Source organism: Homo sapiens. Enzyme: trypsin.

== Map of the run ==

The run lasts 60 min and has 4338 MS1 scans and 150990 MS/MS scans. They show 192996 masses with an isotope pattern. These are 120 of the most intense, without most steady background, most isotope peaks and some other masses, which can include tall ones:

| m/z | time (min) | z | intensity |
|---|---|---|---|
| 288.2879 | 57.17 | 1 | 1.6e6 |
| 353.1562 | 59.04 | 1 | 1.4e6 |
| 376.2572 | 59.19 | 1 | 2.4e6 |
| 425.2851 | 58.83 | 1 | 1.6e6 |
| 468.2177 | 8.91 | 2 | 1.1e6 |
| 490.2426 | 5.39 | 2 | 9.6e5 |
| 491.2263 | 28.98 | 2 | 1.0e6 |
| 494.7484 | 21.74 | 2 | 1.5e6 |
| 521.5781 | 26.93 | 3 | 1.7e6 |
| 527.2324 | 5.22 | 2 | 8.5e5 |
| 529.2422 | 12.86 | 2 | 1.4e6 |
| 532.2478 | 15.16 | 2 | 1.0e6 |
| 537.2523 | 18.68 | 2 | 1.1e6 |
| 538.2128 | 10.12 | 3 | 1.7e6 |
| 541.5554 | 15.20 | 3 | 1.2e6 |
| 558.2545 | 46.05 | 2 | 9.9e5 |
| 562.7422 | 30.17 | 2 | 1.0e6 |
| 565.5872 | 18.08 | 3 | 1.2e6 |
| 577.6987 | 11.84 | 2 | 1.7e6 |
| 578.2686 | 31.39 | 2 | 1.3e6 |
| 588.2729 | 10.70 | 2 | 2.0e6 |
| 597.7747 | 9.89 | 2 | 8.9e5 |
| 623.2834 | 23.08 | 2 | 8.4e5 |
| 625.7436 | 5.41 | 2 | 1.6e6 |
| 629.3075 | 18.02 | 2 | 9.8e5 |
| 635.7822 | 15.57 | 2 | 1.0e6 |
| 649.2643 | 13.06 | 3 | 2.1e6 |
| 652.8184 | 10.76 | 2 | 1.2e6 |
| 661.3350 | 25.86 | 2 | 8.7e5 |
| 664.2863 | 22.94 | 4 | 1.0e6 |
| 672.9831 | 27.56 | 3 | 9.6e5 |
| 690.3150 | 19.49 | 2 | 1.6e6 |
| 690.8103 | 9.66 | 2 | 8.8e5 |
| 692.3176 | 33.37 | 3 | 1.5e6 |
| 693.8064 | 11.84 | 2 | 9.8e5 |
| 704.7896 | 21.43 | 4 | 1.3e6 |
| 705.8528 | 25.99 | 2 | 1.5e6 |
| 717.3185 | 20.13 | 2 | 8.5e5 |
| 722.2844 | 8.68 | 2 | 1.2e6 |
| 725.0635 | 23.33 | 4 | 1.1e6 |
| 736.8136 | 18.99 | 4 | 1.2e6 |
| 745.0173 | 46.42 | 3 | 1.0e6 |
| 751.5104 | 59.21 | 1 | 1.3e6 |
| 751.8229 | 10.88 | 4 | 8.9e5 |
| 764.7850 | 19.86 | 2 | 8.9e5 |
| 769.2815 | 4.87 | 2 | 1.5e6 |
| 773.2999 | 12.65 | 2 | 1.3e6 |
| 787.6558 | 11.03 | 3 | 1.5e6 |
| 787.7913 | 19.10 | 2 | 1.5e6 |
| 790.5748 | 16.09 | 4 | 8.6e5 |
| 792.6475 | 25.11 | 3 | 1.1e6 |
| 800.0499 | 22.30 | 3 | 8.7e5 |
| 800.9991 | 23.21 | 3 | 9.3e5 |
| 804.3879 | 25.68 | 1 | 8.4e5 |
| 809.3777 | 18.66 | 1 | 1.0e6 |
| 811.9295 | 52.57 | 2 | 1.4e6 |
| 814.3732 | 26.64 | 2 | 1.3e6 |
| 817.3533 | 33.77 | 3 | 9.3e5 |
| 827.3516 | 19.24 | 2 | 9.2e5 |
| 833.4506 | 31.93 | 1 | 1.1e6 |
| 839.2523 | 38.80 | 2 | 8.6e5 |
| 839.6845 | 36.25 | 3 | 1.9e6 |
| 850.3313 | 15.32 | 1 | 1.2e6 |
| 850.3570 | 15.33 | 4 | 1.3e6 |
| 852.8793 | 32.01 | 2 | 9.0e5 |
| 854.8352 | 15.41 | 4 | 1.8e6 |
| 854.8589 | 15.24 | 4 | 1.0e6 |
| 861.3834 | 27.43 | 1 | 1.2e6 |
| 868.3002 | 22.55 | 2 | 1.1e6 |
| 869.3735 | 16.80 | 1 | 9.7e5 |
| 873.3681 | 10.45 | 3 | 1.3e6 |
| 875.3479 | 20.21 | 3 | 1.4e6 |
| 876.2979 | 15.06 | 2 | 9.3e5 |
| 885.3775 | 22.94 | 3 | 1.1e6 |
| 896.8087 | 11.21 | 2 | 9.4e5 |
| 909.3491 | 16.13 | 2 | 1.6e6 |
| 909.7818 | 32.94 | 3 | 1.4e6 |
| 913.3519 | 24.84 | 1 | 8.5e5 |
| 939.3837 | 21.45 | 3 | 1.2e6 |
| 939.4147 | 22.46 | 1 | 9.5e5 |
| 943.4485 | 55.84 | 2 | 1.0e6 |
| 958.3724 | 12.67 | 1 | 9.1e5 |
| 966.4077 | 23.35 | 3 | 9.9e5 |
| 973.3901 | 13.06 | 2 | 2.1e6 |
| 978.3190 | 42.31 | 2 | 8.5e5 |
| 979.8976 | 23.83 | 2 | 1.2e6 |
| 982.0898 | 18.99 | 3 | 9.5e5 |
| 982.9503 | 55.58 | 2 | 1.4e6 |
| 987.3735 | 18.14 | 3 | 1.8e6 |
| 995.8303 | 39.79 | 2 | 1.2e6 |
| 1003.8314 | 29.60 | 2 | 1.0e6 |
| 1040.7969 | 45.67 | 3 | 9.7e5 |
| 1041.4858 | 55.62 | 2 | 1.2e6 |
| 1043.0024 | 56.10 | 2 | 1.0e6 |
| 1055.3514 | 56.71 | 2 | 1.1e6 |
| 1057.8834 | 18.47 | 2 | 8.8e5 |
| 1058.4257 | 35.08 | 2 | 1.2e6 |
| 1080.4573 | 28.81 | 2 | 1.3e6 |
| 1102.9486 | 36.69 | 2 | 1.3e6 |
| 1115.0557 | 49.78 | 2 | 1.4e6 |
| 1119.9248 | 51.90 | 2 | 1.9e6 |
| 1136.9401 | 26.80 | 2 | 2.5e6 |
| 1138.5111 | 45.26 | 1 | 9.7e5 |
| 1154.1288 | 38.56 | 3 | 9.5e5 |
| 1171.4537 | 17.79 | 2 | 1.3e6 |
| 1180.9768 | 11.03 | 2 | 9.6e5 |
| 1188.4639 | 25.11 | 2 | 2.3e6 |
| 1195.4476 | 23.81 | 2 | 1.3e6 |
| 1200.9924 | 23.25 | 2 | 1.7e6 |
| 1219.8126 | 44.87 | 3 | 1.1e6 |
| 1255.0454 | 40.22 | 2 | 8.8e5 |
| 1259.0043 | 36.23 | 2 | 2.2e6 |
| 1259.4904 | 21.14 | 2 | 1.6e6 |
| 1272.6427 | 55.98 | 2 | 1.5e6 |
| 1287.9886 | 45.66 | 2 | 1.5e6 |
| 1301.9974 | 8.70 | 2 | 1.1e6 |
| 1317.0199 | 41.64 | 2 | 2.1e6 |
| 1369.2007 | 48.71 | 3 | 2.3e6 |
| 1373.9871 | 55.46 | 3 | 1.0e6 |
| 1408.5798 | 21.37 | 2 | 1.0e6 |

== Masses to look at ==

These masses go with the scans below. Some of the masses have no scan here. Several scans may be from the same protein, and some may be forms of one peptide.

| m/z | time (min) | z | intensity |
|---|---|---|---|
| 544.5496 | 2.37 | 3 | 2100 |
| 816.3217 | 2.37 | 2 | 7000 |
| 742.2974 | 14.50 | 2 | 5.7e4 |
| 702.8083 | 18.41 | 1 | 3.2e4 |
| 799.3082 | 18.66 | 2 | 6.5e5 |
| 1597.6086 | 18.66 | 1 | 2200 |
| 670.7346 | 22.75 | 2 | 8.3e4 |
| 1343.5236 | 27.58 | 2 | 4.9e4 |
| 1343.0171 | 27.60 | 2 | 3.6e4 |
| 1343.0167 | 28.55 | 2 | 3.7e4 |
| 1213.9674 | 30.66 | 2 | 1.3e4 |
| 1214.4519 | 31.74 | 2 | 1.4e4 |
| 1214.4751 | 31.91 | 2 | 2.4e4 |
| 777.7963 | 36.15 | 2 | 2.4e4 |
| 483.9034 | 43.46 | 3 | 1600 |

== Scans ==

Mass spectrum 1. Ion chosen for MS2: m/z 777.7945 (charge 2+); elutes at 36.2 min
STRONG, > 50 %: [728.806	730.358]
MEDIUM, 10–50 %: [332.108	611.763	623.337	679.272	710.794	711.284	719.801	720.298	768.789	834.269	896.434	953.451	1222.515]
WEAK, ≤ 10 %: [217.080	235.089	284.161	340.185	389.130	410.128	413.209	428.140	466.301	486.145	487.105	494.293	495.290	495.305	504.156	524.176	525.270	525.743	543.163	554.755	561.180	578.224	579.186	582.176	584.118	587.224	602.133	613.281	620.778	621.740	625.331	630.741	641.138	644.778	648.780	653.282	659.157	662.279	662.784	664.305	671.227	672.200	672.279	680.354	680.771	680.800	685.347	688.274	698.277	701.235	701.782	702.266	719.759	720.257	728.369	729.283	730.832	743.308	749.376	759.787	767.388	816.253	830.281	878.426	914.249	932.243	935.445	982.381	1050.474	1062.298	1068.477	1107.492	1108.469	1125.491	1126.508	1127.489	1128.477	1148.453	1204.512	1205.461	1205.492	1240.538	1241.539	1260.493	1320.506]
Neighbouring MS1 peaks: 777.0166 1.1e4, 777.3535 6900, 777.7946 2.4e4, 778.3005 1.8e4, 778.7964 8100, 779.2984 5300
Candidate: VPSPLEGSEGDGDT[+79.9663]D, 99%
Protein: Pseudouridylate synthase 1 homolog (PUS1, Q9Y606)
Fragment matches: y2-H3PO4 = 217.080, b3 = 284.161, y3-H3PO4 = 332.108, int PLE = 340.185, y4-H3PO4 = 389.130, a5 = 466.301, y4 = 487.105, b5 = 494.293, y5-H3PO4 = 504.156, y6-H3PO4 = 561.180, y5-H2O = 584.118, y5 = 602.133, int PLEGSE = 613.281, b6 = 623.337, y6-H2O = 641.138, y6 = 659.157, b7 = 680.354, p-H3PO4++ = 728.806, b8-H2O = 749.376, b8 = 767.388, p-H2O++ = 768.789, y9-H3PO4 = 834.269, b9-H2O = 878.426, b9 = 896.434, y9-H2O = 914.249, y9 = 932.243, b10-H2O = 935.445, b10 = 953.451, b11-H2O = 1050.474, b11 = 1068.477, b12-H2O = 1107.492, b12 = 1125.491, b13-H2O = 1222.515, b13 = 1240.538, y13-H3PO4 = 1260.493

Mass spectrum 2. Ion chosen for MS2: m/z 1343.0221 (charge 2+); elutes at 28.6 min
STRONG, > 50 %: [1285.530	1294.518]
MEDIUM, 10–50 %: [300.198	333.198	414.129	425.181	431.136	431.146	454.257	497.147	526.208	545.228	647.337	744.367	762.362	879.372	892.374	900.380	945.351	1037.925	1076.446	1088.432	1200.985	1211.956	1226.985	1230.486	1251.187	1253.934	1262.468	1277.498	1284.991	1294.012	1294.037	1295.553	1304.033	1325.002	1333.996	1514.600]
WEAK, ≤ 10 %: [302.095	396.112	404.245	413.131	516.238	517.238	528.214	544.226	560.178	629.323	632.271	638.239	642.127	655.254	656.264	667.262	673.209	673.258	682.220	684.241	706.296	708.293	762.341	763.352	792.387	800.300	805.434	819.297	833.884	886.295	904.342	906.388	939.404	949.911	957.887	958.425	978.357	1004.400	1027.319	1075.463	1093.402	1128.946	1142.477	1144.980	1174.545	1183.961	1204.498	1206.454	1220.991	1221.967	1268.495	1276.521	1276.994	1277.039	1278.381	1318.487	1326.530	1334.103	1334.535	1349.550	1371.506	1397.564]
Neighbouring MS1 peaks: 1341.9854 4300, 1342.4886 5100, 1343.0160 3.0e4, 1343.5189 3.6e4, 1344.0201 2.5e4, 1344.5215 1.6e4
Candidate: EGDELEDN[+0.9840]GKNFY[+79.9663]ESDDDQKEK, 80%
Protein: AP-3 complex subunit beta-1 (AP3B1, O00203), if the peptide is right
Fragment matches: b3 = 302.095, y3 = 404.245, b4-H2O = 413.131, b4 = 431.146, b5-H2O = 526.208, b5 = 544.226, y5-H2O = 629.323, y5 = 647.337, b6-H2O = 655.254, b6 = 673.258, y6-H2O = 744.367, y6 = 762.362, b8-NH3 = 886.295, y9-H2O = 1075.463, y9-NH3 = 1076.446, b10 = 1088.432, y19-NH3++ = 1183.961, p-H3PO4++ = 1294.037, y10-H2O = 1318.487, p-H2O++ = 1333.996, p-NH3++ = 1334.535, b12 = 1349.550

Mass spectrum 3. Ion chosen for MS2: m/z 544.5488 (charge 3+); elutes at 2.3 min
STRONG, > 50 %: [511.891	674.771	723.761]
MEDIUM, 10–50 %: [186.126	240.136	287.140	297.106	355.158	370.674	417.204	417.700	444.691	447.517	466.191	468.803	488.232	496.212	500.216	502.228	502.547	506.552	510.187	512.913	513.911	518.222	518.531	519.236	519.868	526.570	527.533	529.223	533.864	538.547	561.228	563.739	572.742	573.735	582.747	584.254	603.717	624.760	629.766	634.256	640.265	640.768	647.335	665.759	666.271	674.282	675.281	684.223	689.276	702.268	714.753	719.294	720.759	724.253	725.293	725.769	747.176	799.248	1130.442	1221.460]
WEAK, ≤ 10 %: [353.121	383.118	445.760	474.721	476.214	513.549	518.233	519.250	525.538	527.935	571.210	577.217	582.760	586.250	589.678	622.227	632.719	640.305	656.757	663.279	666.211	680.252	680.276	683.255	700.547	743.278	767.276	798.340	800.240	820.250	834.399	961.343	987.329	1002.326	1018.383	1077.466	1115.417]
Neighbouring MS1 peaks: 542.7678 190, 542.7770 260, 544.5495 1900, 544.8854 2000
Candidate: GKS[+79.9663]DSEDGEKENEK, 95%
Protein: AP-3 complex subunit beta-1 (AP3B1, O00203)
Fragment matches: b2 = 186.126, b3 = 353.121, y7++ = 417.204, y8++ = 474.721, p-H3PO4+++ = 511.891, y4 = 519.236, p-H2O+++ = 538.547, b11-H3PO4++ = 572.742, y10++ = 582.760, b6-H3PO4 = 586.250, b12-H3PO4++ = 629.766, y11++ = 640.265, y11++ M+1 = 640.768, y5 = 647.335, b6-H2O = 666.211, y12-H3PO4++ = 674.771, b6 = 684.223, y12-H2O++ = 714.753, y12++ = 723.761, b13++ = 743.278, b7 = 799.248, y9 = 1077.466

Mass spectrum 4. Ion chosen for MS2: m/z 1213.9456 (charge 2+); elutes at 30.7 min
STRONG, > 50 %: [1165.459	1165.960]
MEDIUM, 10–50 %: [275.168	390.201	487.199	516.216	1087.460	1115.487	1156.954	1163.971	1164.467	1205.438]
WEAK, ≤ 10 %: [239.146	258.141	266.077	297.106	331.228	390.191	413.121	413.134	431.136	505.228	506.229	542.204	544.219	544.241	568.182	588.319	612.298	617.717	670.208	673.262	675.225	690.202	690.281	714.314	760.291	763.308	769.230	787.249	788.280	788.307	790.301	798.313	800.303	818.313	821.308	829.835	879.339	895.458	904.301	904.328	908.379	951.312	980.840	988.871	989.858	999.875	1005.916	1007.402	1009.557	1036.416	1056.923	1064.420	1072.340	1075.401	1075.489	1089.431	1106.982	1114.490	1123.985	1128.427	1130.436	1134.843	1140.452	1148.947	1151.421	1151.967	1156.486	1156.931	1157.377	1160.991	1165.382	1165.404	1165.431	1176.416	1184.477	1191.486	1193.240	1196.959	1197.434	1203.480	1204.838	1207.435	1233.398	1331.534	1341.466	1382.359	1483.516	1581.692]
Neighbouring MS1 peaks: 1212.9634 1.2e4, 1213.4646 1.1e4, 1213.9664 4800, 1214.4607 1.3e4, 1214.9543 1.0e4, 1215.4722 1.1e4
Candidate: EGDELEDNGKNFYES[+79.9663]DDDQK, 95%
Protein: AP-3 complex subunit beta-1 (AP3B1, O00203)
Fragment matches: y2-NH3 = 258.141, y2 = 275.168, y3 = 390.201, b4-H2O = 413.134, b4 = 431.136, y4 = 505.228, b5 = 544.219, b10++ = 544.241, b6 = 673.262, y12-H3PO4++ = 714.314, y12++ = 763.308, y6-H2O = 769.230, y6 = 787.249, b7 = 788.307, y7-H3PO4 = 818.313, b15++ = 904.328, b10 = 1087.460, y9-H3PO4 = 1128.427, y19-H2O++ = 1140.452, b11-NH3 = 1184.477, p-NH3++ = 1205.438, b12-NH3 = 1331.534

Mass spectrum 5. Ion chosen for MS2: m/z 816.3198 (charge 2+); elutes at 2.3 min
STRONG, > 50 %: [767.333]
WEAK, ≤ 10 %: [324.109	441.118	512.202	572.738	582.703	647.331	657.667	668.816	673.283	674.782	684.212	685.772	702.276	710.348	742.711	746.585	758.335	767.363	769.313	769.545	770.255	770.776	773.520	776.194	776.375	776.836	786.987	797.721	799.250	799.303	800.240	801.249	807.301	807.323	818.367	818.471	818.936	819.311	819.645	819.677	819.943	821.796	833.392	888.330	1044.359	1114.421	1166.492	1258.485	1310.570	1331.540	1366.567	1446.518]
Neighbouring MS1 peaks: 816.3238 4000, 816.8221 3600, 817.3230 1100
Same neutral mass as scan 3, in a different charge state and at about the same time. Recurring here: that scan's b6, b7 and y5.
Candidate: GKS[+79.9663]DSEDGEKENEK, 55% / GKSDS[+79.9663]EDGEKENEK, 35%
Same sequence; the site is what is uncertain.
Protein: AP-3 complex subunit beta-1 (AP3B1, O00203)
Fragment matches for the leading candidate: b11-H3PO4++ = 572.738, y5 = 647.331, y12-H3PO4++ = 674.782, b6 = 684.212, p-H3PO4++ = 767.333, y6 = 776.375, b7 = 799.250, p-H2O++ = 807.323, y7 = 833.392, y12 = 1446.518

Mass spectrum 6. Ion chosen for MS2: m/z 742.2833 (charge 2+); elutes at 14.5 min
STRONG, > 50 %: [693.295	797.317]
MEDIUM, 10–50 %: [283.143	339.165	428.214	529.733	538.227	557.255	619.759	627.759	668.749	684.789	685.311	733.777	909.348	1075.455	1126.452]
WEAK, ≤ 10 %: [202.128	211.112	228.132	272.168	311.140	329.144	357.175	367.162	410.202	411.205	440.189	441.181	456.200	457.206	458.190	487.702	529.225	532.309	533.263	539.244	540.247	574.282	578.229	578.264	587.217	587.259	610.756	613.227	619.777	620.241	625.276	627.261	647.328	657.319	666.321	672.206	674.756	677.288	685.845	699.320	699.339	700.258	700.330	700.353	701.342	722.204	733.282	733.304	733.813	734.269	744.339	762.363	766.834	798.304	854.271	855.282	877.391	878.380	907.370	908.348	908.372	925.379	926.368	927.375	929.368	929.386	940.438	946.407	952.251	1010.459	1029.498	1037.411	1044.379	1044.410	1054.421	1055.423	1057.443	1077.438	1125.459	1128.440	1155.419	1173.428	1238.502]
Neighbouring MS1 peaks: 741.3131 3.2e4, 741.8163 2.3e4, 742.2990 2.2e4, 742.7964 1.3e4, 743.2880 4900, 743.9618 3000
Candidate: FYES[+79.9663]DDDQKEK, 99%
Protein: AP-3 complex subunit beta-1 (AP3B1, O00203)
Fragment matches: a2 = 283.143, b2 = 311.140, b3 = 440.189, y4 = 532.309, y9-H3PO4++ = 538.227, y9++ = 587.217, y10-H3PO4++ = 619.759, b10-H3PO4++ = 620.241, y5 = 647.328, y10++ = 668.749, p-H3PO4++ = 693.295, b5 = 722.204, p-H2O++ = 733.282, p-NH3++ = 733.777, y6-H2O = 744.339, y6 = 762.363, b7-H3PO4 = 854.271, y7 = 877.391, y8-H3PO4 = 946.407, b7 = 952.251, y8 = 1044.379, y9-H3PO4 = 1075.455, y9-H2O = 1155.419, y9 = 1173.428, y10-H3PO4 = 1238.502

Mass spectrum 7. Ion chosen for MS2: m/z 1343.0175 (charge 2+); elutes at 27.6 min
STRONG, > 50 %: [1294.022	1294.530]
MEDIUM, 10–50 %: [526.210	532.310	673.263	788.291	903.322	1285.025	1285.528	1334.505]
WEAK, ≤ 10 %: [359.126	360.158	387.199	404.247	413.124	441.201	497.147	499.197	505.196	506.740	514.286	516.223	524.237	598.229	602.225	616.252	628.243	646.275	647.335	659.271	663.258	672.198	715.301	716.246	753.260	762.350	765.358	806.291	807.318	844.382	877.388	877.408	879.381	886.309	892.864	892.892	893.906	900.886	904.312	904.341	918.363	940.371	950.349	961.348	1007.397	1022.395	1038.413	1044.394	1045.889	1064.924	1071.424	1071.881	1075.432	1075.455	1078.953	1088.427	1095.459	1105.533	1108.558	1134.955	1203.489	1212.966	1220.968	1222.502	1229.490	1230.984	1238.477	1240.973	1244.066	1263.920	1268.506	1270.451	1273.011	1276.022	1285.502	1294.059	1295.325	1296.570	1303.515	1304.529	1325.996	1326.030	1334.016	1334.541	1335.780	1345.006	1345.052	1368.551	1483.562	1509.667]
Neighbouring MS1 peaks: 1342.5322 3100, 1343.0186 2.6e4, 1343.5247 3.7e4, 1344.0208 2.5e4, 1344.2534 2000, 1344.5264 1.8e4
Against scan 6, the neutral mass is about 1201.47 Da heavier. The peaks in common include that scan's y4, y5, y6, y7 and y8.
Candidate: EGDELEDN[+0.9840]GKNFYES[+79.9663]DDDQKEK, 80% / EGDELEDNGKN[+0.9840]FYES[+79.9663]DDDQKEK, 5%
Protein: AP-3 complex subunit beta-1 (AP3B1, O00203)
Fragment matches for the leading candidate: y3 = 404.247, b4-H2O = 413.124, b5-H2O = 526.210, y4 = 532.310, y5 = 647.335, b6 = 673.263, y6 = 762.350, b7 = 788.291, y7 = 877.388, b8-NH3 = 886.309, b8 = 903.322, y15-H2O++ = 940.371, y8 = 1044.394, y17++ = 1071.424, y9-H3PO4 = 1075.455, y18-H3PO4++ = 1078.953, b10 = 1088.427, b21-H3PO4++ = 1220.968, y21-H3PO4++ = 1229.490, y20-H2O++ = 1240.973, p-H3PO4++ = 1294.022, p-H3PO4++ M+1 = 1294.530, p-H2O++ = 1334.016, p-NH3++ = 1334.505, y11 = 1483.562

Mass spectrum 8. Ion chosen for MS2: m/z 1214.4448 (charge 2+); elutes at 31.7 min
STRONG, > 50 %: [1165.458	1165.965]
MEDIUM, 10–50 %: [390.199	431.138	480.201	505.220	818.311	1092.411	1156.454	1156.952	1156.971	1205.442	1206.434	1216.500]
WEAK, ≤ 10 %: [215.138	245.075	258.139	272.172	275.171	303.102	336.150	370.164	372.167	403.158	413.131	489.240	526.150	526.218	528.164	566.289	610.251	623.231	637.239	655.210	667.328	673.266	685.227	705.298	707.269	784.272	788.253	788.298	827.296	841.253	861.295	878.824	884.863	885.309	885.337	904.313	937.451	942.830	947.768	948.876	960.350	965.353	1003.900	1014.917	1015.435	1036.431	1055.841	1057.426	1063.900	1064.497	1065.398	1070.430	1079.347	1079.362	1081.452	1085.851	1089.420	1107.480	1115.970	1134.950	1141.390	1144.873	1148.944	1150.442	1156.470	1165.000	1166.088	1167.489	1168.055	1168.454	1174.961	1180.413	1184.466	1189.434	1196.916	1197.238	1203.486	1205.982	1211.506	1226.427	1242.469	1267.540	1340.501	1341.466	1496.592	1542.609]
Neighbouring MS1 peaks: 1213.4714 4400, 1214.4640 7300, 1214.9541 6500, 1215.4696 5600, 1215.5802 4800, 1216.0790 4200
Relative to scan 4, the neutral mass is about 1.00 Da heavier. Shared peaks include that scan's b4, b6, b7, y2, y3 and y4.
Candidate: EGDELEDN[+0.9840]GKNFY[+79.9663]ESDDDQK, 75% / EGDELEDNGKN[+0.9840]FY[+79.9663]ESDDDQK, 10%
Protein: AP-3 complex subunit beta-1 (AP3B1, O00203)
Fragment matches for the leading candidate: y2 = 275.171, y3 = 390.199, b4-H2O = 413.131, b4 = 431.138, y4 = 505.220, b5-H2O = 526.218, b6 = 673.266, b7 = 788.298, y7-H2O = 818.311, b8-H2O = 885.309, y15++ = 942.830, b9 = 960.350, y17++ = 1063.900, b10-H2O = 1070.430, y8 = 1079.362, b19++ = 1141.390, p-H3PO4++ = 1165.458, p-H3PO4++ M+1 = 1165.965, b11-H2O = 1184.466, p-H2O++ = 1205.442, y9 = 1226.427

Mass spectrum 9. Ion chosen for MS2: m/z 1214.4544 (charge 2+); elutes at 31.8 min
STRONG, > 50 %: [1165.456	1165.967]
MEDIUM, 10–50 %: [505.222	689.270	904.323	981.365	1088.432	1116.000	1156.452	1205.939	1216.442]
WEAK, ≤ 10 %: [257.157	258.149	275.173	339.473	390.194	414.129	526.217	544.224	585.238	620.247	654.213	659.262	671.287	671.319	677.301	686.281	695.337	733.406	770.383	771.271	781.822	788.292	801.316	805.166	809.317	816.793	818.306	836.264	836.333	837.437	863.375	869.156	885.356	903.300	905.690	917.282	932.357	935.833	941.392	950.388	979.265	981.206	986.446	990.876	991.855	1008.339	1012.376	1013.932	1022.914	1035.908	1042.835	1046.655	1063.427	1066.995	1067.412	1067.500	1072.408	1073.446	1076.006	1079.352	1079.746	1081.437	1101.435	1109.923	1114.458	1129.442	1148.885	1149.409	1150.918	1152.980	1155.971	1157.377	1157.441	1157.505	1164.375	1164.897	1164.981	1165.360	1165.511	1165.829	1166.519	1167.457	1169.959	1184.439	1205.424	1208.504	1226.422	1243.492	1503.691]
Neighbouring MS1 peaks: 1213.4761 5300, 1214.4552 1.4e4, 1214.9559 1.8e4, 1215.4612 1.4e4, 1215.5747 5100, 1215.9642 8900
Candidate: EGDELEDNGKNFYES[+79.9663]DDDQK as its M+1 isotope, 90%
Protein: AP-3 complex subunit beta-1 (AP3B1, O00203)
Fragment matches: y2-H2O = 257.157, y2-NH3 = 258.149, y2 = 275.173, y3 = 390.194, y4 = 505.222, b5-H2O = 526.217, b5 = 544.224, y5 = 620.247, y6-H3PO4 = 689.270, b7 = 788.292, y7-H3PO4 = 818.306, b15++ = 904.323, y8-H3PO4 = 981.365, y17++ = 1063.427, y8 = 1079.352, p-H3PO4++ = 1164.981, p-NH3++ = 1205.424, y9 = 1226.422

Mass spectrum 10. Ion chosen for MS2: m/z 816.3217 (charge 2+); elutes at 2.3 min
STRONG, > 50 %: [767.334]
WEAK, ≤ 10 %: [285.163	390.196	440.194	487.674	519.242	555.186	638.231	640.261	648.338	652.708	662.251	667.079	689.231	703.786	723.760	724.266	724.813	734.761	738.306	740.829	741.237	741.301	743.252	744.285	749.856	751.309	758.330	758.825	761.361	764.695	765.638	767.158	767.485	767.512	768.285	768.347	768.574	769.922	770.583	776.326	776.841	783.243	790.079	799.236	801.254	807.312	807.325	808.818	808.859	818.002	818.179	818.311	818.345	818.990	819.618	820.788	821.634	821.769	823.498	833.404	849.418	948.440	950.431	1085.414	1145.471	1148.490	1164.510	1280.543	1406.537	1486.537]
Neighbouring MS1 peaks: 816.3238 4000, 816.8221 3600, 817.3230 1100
Same neutral mass as scan 3, in a different charge state and at about the same time. Shared peaks include that scan's b7, y4, y11++ and y12++.
Candidate: GKS[+79.9663]DSEDGEKENEK, 98%
Protein: AP-3 complex subunit beta-1 (AP3B1, O00203)
Fragment matches: y3 = 390.196, y4 = 519.242, b5 = 555.186, y11++ = 640.261, y12++ = 723.760, y12++ M+1 = 724.266, b13-NH3++ = 734.761, p-H3PO4++ = 767.334, b7 = 799.236, p-H2O++ = 807.325, y7 = 833.404, y8 = 948.440, y10 = 1164.510

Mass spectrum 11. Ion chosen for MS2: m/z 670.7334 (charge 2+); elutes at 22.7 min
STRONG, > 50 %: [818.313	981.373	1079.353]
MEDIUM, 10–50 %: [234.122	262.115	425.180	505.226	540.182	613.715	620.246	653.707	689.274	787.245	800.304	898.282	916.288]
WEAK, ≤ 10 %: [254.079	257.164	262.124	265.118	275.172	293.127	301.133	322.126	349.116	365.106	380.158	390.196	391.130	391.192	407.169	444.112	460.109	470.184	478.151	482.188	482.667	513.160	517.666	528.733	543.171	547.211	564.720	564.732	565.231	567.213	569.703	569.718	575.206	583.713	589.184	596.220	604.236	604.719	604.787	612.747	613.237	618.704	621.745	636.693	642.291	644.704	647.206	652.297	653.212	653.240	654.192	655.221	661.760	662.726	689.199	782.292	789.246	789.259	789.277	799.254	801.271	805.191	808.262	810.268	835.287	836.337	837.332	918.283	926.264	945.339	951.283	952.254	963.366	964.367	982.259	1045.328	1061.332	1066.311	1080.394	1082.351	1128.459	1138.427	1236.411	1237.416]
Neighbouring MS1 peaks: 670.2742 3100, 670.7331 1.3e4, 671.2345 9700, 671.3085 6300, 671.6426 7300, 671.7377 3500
Against scan 4, this peptide measures about 1086.42 Da lighter. The peaks in common include scan 4's y2, y3, y4 and y6.
Candidate: NFYES[+79.9663]DDDQK, 99%
Protein: AP-3 complex subunit beta-1 (AP3B1, O00203)
Fragment matches: a2 = 234.122, b2 = 262.115, y2 = 275.172, y3 = 390.196, b3-H2O = 407.169, b3 = 425.180, int YES[+79.9663] = 460.109, y4 = 505.226, y8++ = 540.182, y9-H3PO4++ = 564.732, y9-H3PO4++ M+1 = 565.231, y9-H2O++ = 604.719, y9++ = 613.715, y5 = 620.246, p-H3PO4++ = 621.745, y6-H3PO4 = 689.274, y6 = 787.245, y7-H3PO4 = 818.313, y7-H2O = 898.282, y7 = 916.288, b7 = 951.283, y8-H3PO4 = 981.373, y8-H2O = 1061.332, b8 = 1066.311, y8 = 1079.353, y9-H3PO4 = 1128.459

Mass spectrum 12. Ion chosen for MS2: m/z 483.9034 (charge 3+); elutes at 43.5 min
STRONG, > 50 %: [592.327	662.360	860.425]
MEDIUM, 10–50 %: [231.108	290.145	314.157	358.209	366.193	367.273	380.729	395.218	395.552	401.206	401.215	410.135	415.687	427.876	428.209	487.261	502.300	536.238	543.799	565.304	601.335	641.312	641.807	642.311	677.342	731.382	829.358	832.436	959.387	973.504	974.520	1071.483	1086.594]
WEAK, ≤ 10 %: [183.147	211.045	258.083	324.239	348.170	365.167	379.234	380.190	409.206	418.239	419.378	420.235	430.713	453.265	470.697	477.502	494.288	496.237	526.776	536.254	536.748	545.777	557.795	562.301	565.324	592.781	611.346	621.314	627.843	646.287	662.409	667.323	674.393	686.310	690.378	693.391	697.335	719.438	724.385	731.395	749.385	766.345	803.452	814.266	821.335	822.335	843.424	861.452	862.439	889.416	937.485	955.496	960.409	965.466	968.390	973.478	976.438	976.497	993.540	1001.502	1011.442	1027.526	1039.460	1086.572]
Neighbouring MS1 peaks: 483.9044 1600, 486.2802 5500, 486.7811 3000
Candidate: PAPLLES[+79.9663]PFKDR, 99%
Protein: AP-3 complex subunit beta-1 (AP3B1, O00203)
Fragment matches: y2 = 290.145, y6-H3PO4++ = 366.193, b4 = 379.234, y3-NH3 = 401.215, y3 = 418.239, y10+++ = 427.876, y10+++ M+1 = 428.209, y7-H3PO4++ = 430.713, int PLLE = 453.265, y7-H2O++ = 470.697, y8-H3PO4++ = 487.261, y9-H3PO4++ = 543.799, y4 = 565.304, y10-H3PO4++ = 592.327, y9++ = 592.781, y11-H3PO4++ = 627.843, y10++ = 641.312, y10++ M+1 = 641.807, y10++ M+2 = 642.311, y5 = 662.360, b7-H3PO4 = 690.378, y6-H3PO4 = 731.382, y6 = 829.358, y7-H3PO4 = 860.425, y8-H3PO4 = 973.504, y8 = 1071.483, y9-H3PO4 = 1086.594

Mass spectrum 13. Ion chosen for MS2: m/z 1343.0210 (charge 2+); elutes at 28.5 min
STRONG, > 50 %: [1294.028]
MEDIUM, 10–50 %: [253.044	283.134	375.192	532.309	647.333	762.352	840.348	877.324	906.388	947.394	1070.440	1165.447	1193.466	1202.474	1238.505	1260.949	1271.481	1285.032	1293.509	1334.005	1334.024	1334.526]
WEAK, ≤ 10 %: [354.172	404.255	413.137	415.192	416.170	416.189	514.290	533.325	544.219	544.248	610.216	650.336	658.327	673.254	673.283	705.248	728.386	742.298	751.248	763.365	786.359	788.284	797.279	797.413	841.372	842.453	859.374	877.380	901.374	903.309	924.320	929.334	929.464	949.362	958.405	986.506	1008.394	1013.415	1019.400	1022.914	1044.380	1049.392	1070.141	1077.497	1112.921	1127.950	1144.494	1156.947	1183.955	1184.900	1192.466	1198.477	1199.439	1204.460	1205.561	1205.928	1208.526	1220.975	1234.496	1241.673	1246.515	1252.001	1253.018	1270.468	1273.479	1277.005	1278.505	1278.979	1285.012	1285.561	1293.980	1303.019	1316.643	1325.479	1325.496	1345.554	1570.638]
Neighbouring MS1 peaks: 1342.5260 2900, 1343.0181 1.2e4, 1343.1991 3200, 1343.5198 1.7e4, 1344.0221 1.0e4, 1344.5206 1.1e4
Relative to scan 6, the neutral mass is about 1201.48 Da heavier. Shared peaks include scan 6's y4, y5, y6, y7 and y8.
Candidate: EGDELEDN[+0.9840]GKNFYES[+79.9663]DDDQKEK, 80% / EGDELEDNGKN[+0.9840]FYES[+79.9663]DDDQKEK, 5%
Protein: AP-3 complex subunit beta-1 (AP3B1, O00203)
Fragment matches for the leading candidate: y3 = 404.255, b4-H2O = 413.137, int N[+0.9840]GKN = 415.192, y4-H2O = 514.290, y4 = 532.309, b5 = 544.219, y5 = 647.333, b6 = 673.254, y11++ = 742.298, y6 = 762.352, b7 = 788.284, y7-H2O = 859.374, y7 = 877.380, b8 = 903.309, y15++ = 949.362, y8 = 1044.380, b10-H2O = 1070.440, y18++ = 1127.950, y19-NH3++ = 1183.955, y19++ = 1192.466, b11 = 1202.474, b21-H3PO4++ = 1220.975, y10-H3PO4 = 1238.505, b21-H2O++ = 1260.949, y21++ = 1278.505, p-H3PO4++ = 1294.028, p-H2O++ = 1334.024, p-NH3++ = 1334.526

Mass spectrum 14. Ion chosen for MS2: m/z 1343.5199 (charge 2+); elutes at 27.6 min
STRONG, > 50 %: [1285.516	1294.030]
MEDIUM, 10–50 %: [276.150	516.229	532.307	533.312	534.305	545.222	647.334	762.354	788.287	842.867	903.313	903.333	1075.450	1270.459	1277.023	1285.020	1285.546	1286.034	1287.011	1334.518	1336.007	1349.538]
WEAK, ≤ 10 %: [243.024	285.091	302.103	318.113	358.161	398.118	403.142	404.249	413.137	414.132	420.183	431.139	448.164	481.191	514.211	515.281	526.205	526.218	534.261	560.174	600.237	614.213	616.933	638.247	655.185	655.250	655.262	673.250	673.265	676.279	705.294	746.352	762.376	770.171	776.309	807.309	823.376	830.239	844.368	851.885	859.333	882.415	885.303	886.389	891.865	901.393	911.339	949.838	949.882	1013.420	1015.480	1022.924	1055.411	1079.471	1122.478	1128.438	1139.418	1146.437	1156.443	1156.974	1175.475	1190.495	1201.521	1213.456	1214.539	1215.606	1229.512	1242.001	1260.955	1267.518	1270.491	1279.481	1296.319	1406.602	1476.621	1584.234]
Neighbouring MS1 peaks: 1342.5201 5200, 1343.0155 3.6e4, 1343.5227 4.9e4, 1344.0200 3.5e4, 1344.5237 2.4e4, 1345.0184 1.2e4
Candidate: EGDELEDN[+0.9840]GKNFY[+79.9663]ESDDDQKEK as its M+1 isotope, 80% / EGDELEDNGKNFYES[+79.9663]DDDQKEK as its M+2 isotope, 5%
Protein: AP-3 complex subunit beta-1 (AP3B1, O00203)
Fragment matches for the leading candidate: b3 = 302.103, int DEL = 358.161, a4 = 403.142, y3 = 404.249, b4-H2O = 413.137, b4 = 431.139, y4-NH3 = 515.281, b5-H2O = 526.218, y4 = 532.307, y4 M+1 = 533.312, y5 = 647.334, b6-H2O = 655.262, b6 = 673.265, y6 = 762.354, b7 = 788.287, b8-H2O = 885.303, y14++ = 891.865, b8 = 903.313, y9-H2O = 1075.450, b21-H2O++ = 1260.955, p-H3PO4++ = 1294.030, p-NH3++ = 1334.518, b12 = 1349.538

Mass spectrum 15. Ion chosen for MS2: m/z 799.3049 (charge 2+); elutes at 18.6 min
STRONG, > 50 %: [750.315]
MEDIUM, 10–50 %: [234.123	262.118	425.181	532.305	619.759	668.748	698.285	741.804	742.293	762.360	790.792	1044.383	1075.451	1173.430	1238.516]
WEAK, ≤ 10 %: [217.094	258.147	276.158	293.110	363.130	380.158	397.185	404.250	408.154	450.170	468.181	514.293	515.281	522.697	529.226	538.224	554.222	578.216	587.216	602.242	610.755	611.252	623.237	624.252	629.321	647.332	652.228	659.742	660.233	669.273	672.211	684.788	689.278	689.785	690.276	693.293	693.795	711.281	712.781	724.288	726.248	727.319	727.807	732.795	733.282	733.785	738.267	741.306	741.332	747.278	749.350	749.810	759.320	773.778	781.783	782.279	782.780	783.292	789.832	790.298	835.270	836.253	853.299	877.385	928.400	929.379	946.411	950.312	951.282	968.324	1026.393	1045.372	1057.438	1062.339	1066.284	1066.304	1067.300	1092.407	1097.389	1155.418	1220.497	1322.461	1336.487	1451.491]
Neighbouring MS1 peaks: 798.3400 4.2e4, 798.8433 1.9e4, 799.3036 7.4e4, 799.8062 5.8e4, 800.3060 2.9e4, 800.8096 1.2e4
Against scan 6, the neutral mass is about 114.04 Da heavier. Recurring here: that scan's y4, y5, y6, y7, y8, y9, y9++ and y10++. Moved by the same mass: scan 6's b2 to 425.181 (b3 here), b3 to 554.222 (b4 here), b5 to 836.253 (b6 here), b7 to 1066.304 (b8 here).
Candidate: NFYES[+79.9663]DDDQKEK, 99%
Protein: AP-3 complex subunit beta-1 (AP3B1, O00203)
Fragment matches: a2 = 234.123, y2-H2O = 258.147, b2 = 262.118, y2 = 276.158, int YE = 293.110, a3 = 397.185, y3 = 404.250, b3-NH3 = 408.154, b3 = 425.181, y4-H2O = 514.293, y4-NH3 = 515.281, y8++ = 522.697, y4 = 532.305, y9-H3PO4++ = 538.224, b4 = 554.222, y9-H2O++ = 578.216, y9++ = 587.216, y10-H3PO4++ = 619.759, b5-H3PO4 = 623.237, y5-H2O = 629.321, y5 = 647.332, y10-H2O++ = 659.742, y10-NH3++ = 660.233, y10++ = 668.748, y11-H3PO4++ = 693.293, y11-H3PO4++ M+1 = 693.795, b11++ = 726.248, y11-H2O++ = 733.282, y11-H2O++ M+1 = 733.785, b6-H3PO4 = 738.267, p-H3PO4++ = 750.315, y6 = 762.360, p-H2O++ = 790.298, p-NH3++ = 790.792, b6 = 836.253, b7-H3PO4 = 853.299, y7 = 877.385, y8-H3PO4 = 946.411, b7 = 951.282, b8-H3PO4 = 968.324, y8 = 1044.383, b8 = 1066.304, y9-H3PO4 = 1075.451, y9-H2O = 1155.418, y9 = 1173.430, y10-H3PO4 = 1238.516, b10 = 1322.461, y10 = 1336.487, b11 = 1451.491

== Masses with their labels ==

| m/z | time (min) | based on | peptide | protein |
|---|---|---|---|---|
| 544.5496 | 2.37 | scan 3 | GKS[+79.9663]DSEDGEKENEK | AP3B1 |
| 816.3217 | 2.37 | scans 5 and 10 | GKS[+79.9663]DSEDGEKENEK | AP3B1 |
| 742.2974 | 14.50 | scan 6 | FYES[+79.9663]DDDQKEK | AP3B1 |
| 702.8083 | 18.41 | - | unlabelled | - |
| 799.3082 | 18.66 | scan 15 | NFYES[+79.9663]DDDQKEK | AP3B1 |
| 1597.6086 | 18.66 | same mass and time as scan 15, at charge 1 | NFYES[+79.9663]DDDQKEK | AP3B1 |
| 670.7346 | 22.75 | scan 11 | NFYES[+79.9663]DDDQK | AP3B1 |
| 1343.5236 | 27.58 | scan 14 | EGDELEDN[+0.9840]GKNFY[+79.9663]ESDDDQKEK as its M+1 isotope (modification uncertain) | AP3B1 |
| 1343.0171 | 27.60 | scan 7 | EGDELEDN[+0.9840]GKNFYES[+79.9663]DDDQKEK (uncertain) | AP3B1 |
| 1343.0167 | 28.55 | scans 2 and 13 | EGDELEDN[+0.9840]GKNFY[+79.9663]ESDDDQKEK (uncertain) | AP3B1, if the peptide is right |
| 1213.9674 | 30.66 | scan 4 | EGDELEDNGKNFYES[+79.9663]DDDQK | AP3B1 |
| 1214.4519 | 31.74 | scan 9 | EGDELEDNGKNFYES[+79.9663]DDDQK as its M+1 isotope | AP3B1 |
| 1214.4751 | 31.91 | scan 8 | EGDELEDN[+0.9840]GKNFY[+79.9663]ESDDDQK (uncertain) | AP3B1 |
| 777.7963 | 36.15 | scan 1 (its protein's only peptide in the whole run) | VPSPLEGSEGDGDT[+79.9663]D | PUS1 (rests on one peptide) |
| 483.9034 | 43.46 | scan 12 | PAPLLES[+79.9663]PFKDR | AP3B1 |

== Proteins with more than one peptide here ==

- Scans 3, 4, 5, 6, 7, 8, 9, 10, 11, 12, 13, 14 and 15: 7 peptides of AP-3 complex subunit beta-1 (AP3B1, O00203). These scans cover residues 262-283, 603-614 and 748-761 of its 1094 residues. Scan 2 may belong here too.